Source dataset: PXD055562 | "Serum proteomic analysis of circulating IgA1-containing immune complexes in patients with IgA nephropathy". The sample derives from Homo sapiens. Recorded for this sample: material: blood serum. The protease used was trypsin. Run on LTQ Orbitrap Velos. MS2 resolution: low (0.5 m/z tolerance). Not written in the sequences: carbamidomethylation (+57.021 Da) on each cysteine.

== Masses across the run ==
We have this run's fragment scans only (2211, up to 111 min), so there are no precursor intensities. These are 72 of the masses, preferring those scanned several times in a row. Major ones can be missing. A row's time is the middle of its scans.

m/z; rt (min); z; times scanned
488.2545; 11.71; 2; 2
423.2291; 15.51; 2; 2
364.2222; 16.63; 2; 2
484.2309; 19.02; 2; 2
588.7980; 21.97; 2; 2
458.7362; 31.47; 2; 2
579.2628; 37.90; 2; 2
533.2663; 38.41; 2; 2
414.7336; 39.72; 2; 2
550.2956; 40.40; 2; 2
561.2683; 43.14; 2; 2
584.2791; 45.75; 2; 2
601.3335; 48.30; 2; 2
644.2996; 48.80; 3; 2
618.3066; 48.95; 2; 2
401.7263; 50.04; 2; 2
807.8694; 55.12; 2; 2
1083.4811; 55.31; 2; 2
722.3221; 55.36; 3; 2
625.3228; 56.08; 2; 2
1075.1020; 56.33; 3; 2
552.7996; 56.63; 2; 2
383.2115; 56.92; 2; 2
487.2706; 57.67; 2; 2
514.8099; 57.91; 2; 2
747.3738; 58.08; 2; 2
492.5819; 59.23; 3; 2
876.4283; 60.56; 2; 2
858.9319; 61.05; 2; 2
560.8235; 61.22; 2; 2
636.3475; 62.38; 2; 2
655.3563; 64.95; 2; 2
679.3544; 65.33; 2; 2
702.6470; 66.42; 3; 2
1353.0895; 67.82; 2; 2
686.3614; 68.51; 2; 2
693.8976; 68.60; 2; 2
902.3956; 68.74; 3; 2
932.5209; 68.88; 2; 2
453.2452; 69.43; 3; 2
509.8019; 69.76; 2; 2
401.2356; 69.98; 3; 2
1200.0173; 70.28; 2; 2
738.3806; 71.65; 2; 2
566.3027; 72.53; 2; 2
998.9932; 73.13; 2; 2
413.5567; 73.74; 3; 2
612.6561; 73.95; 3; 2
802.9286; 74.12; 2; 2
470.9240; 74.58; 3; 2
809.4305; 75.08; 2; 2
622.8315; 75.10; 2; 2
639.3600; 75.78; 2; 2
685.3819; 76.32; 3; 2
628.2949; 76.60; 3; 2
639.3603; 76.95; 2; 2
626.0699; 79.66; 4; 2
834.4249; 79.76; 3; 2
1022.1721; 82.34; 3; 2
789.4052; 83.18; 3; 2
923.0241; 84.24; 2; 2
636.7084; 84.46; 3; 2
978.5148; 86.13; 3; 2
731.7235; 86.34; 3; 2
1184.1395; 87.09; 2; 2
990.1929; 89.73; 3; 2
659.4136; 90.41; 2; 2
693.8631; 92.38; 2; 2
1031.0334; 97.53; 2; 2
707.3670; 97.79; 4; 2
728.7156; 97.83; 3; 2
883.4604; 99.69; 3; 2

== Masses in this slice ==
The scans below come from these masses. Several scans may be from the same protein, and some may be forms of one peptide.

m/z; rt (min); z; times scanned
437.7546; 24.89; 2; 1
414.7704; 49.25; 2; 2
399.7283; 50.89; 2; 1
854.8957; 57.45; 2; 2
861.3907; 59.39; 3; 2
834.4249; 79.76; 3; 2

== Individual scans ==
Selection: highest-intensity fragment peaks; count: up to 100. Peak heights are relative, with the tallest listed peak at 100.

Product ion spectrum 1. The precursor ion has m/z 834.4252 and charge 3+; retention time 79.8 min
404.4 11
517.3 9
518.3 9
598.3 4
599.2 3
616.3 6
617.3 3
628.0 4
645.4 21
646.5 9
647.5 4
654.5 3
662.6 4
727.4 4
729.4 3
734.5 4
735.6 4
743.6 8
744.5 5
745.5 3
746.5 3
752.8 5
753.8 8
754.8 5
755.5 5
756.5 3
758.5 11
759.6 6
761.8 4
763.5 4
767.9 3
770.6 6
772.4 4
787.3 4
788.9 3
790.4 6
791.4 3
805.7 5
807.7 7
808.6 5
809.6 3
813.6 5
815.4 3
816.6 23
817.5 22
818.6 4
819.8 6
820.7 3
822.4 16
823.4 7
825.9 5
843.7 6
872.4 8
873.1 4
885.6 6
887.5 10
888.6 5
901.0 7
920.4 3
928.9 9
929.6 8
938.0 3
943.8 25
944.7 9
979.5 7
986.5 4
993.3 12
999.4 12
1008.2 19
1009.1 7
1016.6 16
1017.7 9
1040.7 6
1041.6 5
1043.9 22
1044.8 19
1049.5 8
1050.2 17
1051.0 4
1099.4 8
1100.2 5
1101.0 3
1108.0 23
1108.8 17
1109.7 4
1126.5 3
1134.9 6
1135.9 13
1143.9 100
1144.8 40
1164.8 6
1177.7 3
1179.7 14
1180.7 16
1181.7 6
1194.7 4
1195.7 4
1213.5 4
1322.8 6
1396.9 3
Peaks accounted for:
m/z 1143.9: y(20) 2+
m/z 943.8: y(16) 2+
m/z 1108.0: y(19) 2+
m/z 816.6: b(8)
m/z 1043.9: y(18) 2+
m/z 645.4: y(6)
m/z 1008.2: y(17) 2+
m/z 1016.6: y(9)
m/z 1179.7: y(10)
m/z 1135.9: b(20) 2+
m/z 993.3: b(17) 2+
m/z 404.4: y(4)
m/z 758.5: y(7)
m/z 887.5: y(8)
m/z 646.5: y(6) 13C
m/z 517.3: y(5)
m/z 1017.7: y(9) 13C
m/z 928.9: b(16) 2+
m/z 743.6: b(13) 2+
m/z 979.5: b(9)
m/z 843.7: y(14) 2+
m/z 1322.8: b(12)
m/z 616.3: b(6)
m/z 759.6: y(7) 13C
m/z 888.6: y(8) 13C
m/z 1194.7: b(11)
m/z 1195.7: b(11) 13C
m/z 654.5: y(11) 2+
Suggested sequence: SKAEAESLYQSKYEELQITAGR
Probability: 0.99
Source protein: Keratin, type II cytoskeletal 1 (KRT1, P04264) (or a close relative)

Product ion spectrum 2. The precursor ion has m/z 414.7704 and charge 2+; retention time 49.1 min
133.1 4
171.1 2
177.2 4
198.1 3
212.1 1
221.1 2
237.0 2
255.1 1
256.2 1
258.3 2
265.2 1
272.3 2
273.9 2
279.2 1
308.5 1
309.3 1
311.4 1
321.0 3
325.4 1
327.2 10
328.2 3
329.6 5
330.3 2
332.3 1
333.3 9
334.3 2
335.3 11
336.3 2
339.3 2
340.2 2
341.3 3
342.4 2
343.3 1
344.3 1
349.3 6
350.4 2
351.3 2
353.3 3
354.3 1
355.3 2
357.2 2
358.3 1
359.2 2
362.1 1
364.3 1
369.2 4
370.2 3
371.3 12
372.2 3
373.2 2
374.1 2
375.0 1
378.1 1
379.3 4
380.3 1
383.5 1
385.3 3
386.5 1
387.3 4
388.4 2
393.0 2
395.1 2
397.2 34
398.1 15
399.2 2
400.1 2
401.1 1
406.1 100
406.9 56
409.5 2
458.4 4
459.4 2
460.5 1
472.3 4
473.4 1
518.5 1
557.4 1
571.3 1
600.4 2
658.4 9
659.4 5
Peaks accounted for:
m/z 406.1: precursor-H2O 2+
m/z 387.3: y(3)
m/z 369.2: y(3)-H2O
Suggested sequence: KEAIVIR
Probability: 0.20
Not ruled out: LGLSAIVR, 0.10; something unlisted, 0.70
More than one peptide fits the precursor and some of the fragments.
Source protein: Multimerin-1 (MMRN1, Q13201), if the peptide is right

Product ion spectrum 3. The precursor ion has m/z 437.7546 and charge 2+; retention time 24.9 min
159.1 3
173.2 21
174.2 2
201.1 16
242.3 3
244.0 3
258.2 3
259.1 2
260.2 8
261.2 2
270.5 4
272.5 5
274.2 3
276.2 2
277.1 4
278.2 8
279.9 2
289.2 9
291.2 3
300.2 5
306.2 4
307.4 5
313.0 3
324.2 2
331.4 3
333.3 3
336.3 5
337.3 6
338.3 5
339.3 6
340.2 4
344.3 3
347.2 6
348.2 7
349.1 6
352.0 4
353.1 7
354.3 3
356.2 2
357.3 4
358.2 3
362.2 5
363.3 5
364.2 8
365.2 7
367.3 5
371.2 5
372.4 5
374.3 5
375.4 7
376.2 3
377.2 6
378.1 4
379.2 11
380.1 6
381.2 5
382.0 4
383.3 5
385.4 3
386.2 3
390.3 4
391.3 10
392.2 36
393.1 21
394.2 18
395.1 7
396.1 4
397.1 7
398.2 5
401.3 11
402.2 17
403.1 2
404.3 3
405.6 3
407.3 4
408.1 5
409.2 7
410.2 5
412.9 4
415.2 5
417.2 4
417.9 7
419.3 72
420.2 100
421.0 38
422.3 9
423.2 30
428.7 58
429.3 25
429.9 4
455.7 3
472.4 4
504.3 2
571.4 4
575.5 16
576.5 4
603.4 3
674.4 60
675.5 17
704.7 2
Peaks accounted for:
m/z 674.4: y(6)
m/z 428.7: precursor-H2O 2+
m/z 173.2: a(2)
m/z 675.5: y(6) 13C
m/z 201.1: b(2)
m/z 348.2: y(3)
m/z 603.4: y(5)
m/z 504.3: y(4)
Suggested sequence: TVAVRTLD
Probability: 0.45
Not ruled out: something unlisted, 0.55
Source protein: Complement C3 (C3, P01024), if the peptide is right

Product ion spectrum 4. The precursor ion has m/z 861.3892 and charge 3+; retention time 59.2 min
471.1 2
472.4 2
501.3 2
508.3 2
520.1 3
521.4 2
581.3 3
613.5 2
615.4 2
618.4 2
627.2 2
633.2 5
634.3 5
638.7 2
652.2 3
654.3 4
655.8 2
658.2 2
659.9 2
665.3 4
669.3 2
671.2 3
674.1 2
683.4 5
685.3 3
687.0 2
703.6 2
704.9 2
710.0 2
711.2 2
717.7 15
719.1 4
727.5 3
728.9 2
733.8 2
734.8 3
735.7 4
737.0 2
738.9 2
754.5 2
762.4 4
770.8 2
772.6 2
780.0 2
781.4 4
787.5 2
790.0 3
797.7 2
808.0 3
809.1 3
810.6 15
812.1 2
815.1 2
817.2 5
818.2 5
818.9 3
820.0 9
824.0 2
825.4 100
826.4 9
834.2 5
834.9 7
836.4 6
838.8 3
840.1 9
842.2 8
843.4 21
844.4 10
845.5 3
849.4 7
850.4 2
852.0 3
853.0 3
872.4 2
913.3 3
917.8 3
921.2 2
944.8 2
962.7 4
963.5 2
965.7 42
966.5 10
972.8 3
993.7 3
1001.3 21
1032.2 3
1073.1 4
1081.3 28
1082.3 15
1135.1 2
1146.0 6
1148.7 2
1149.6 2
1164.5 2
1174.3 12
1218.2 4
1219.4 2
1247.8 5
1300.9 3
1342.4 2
Peaks accounted for:
m/z 965.7: y(20) 2+
m/z 1081.3: y(22) 2+
m/z 1001.3: y(21) 2+
m/z 717.7: y(15) 2+
m/z 810.6: y(17) 2+
m/z 1174.3: y(24) 2+
m/z 1146.0: y(23) 2+
m/z 633.2: y(7)
m/z 652.2: b(6)
m/z 520.1: y(6)
m/z 581.3: b(5)
Suggested sequence: M[Oxidation]SGECAPN[Deamidated]VSVSVSTSHTTISGGGSR
Probability: 0.90
Source protein: Keratin, type II cytoskeletal 1 (KRT1, P04264) (or a close relative)

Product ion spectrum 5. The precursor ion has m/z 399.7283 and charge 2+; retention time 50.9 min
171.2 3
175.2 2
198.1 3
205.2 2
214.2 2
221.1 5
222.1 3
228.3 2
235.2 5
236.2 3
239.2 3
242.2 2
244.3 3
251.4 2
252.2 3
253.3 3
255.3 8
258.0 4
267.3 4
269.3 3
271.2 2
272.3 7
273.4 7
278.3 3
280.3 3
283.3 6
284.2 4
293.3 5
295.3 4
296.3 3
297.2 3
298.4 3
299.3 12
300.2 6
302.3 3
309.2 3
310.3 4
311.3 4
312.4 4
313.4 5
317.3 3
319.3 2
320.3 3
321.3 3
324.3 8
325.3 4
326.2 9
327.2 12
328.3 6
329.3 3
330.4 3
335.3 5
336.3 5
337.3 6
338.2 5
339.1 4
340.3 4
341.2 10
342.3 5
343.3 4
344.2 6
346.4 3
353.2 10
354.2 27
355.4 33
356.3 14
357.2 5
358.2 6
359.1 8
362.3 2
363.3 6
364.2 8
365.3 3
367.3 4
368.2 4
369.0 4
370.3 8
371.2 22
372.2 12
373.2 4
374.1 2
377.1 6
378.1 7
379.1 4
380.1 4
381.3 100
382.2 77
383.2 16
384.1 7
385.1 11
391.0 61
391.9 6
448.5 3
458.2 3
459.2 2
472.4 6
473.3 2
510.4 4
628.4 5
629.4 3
Peaks accounted for:
m/z 391.0: precursor-H2O 2+
m/z 341.2: b(4)
m/z 628.4: y(6)
m/z 171.2: b(2)
m/z 175.2: y(1)
m/z 242.2: b(3)
Suggested sequence: LGAVEGPR
Probability: 0.75
Not ruled out: something unlisted, 0.25
Source protein: Calcium/calmodulin-dependent protein kinase type 1 (CAMK1, Q14012), if the peptide is right

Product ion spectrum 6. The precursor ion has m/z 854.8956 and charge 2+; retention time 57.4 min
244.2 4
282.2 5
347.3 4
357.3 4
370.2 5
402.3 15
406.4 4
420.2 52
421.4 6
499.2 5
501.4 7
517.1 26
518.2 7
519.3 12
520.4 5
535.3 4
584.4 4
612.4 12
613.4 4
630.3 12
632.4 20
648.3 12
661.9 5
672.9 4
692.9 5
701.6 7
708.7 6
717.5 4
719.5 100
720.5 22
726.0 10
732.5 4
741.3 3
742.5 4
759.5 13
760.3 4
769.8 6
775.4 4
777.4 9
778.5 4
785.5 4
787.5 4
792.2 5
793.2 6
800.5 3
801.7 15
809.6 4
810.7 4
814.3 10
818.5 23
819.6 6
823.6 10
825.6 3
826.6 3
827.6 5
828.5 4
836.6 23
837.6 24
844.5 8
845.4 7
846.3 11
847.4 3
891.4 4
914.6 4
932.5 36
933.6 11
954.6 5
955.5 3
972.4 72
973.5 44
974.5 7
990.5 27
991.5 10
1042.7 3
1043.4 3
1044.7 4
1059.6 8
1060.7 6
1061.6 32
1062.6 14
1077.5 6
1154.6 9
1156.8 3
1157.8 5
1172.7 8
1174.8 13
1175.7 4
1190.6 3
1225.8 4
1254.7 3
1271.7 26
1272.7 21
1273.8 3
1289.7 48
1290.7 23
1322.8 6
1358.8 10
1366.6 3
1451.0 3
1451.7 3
Peaks accounted for:
m/z 719.5: b(6)
m/z 990.5: y(8)
m/z 818.5: y(6)
m/z 720.5: b(6) 13C
m/z 632.4: y(5)
m/z 759.5: b(7)-NH3
m/z 519.3: y(4)
m/z 846.3: precursor-H2O 2+
m/z 991.5: y(8) 13C
m/z 1172.7: b(10)-H2O
m/z 1059.6: b(9)-H2O
m/z 501.4: y(4)-H2O
m/z 1060.7: b(9)-H2O 13C
m/z 819.6: y(6) 13C
m/z 1077.5: b(9)
m/z 520.4: y(4) 13C
m/z 760.3: b(7)-NH3 13C
m/z 891.4: b(8)
m/z 800.5: y(6)-H2O
m/z 1190.6: b(10)
Suggested sequence: NFRVSDGDWICPDK
Probability: 0.90
Source protein: Zinc finger Ran-binding domain-containing protein 2 (ZRANB2, O95218)

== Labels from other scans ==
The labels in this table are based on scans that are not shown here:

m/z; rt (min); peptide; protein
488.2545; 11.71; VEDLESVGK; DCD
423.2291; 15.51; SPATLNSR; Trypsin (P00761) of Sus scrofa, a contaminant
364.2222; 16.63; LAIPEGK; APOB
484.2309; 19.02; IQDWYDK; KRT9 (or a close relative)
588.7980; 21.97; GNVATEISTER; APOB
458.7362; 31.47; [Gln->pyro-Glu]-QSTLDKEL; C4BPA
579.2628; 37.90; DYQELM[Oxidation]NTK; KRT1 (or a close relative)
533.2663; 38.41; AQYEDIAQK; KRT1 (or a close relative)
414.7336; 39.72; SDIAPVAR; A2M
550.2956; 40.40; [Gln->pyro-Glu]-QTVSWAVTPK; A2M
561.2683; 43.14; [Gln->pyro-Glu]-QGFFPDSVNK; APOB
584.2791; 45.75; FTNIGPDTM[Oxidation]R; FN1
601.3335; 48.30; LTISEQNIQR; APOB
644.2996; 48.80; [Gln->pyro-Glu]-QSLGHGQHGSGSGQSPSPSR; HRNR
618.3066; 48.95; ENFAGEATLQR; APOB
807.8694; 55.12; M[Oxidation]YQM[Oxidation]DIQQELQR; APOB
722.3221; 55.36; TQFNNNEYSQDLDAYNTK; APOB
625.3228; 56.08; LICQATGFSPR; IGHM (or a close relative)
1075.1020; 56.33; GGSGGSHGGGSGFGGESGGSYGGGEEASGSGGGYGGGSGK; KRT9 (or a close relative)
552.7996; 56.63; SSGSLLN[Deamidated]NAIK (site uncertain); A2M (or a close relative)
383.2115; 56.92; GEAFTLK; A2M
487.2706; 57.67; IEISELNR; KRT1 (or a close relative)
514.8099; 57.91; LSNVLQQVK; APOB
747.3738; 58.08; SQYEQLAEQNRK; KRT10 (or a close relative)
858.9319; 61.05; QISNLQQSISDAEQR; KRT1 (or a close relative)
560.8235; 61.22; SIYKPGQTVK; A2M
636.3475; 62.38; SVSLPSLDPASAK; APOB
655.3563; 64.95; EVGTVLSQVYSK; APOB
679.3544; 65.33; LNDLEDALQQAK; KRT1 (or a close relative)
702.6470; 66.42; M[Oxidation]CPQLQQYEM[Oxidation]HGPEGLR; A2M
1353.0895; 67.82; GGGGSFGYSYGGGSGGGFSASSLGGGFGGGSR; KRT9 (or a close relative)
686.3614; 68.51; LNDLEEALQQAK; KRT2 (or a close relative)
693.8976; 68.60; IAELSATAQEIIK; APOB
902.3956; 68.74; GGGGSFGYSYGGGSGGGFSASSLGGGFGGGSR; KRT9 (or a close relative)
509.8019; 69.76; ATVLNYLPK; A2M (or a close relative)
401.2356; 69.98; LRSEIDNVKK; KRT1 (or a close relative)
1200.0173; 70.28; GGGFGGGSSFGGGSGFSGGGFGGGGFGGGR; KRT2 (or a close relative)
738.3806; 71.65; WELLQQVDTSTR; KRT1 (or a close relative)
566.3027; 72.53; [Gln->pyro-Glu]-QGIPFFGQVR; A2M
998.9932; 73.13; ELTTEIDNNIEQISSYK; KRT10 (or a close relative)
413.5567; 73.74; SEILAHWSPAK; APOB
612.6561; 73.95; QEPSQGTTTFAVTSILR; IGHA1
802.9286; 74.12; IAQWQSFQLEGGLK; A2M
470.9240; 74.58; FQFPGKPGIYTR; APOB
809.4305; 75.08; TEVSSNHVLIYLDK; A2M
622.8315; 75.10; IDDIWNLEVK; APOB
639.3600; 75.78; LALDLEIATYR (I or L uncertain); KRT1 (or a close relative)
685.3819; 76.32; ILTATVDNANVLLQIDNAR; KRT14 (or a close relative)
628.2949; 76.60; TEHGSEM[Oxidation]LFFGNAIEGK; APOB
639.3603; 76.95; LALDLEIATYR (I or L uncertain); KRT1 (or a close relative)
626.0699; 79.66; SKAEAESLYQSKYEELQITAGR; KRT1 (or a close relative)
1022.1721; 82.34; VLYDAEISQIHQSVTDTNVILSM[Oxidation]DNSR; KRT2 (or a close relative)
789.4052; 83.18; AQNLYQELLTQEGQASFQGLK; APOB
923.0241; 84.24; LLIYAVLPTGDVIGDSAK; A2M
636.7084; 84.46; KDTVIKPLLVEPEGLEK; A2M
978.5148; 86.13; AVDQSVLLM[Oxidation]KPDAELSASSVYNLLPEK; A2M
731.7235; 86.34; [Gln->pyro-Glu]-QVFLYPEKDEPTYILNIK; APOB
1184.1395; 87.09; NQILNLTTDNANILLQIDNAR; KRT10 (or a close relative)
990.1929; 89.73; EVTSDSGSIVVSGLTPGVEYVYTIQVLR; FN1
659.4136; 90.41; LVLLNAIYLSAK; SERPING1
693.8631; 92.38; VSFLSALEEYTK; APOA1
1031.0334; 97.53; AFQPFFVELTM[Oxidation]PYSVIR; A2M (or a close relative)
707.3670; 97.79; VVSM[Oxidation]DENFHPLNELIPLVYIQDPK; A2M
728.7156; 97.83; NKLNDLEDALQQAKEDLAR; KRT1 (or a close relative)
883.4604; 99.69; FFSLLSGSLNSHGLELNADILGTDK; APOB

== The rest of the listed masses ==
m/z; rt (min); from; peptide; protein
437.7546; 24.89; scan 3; TVAVRTLD (only a guess); C3, if the peptide is right
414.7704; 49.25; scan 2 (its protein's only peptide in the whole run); KEAIVIR (only a guess); MMRN1, if the peptide is right (rests on one peptide)
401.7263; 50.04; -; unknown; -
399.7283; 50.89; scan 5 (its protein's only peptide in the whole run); LGAVEGPR (uncertain); CAMK1, if the peptide is right (rests on one peptide)
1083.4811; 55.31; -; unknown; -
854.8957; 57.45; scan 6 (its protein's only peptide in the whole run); NFRVSDGDWICPDK; ZRANB2 (rests on one peptide)
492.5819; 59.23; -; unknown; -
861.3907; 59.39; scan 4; M[Oxidation]SGECAPN[Deamidated]VSVSVSTSHTTISGGGSR; KRT1 (or a close relative)
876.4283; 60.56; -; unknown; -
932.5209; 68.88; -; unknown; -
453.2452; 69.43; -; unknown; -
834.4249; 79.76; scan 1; SKAEAESLYQSKYEELQITAGR; KRT1 (or a close relative)

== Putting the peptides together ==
- Scans 1 and 4: 2 peptides of Keratin, type II cytoskeletal 1 (KRT1, P04264). These scans cover residues 365-386 and 493-518 of its 644 residues.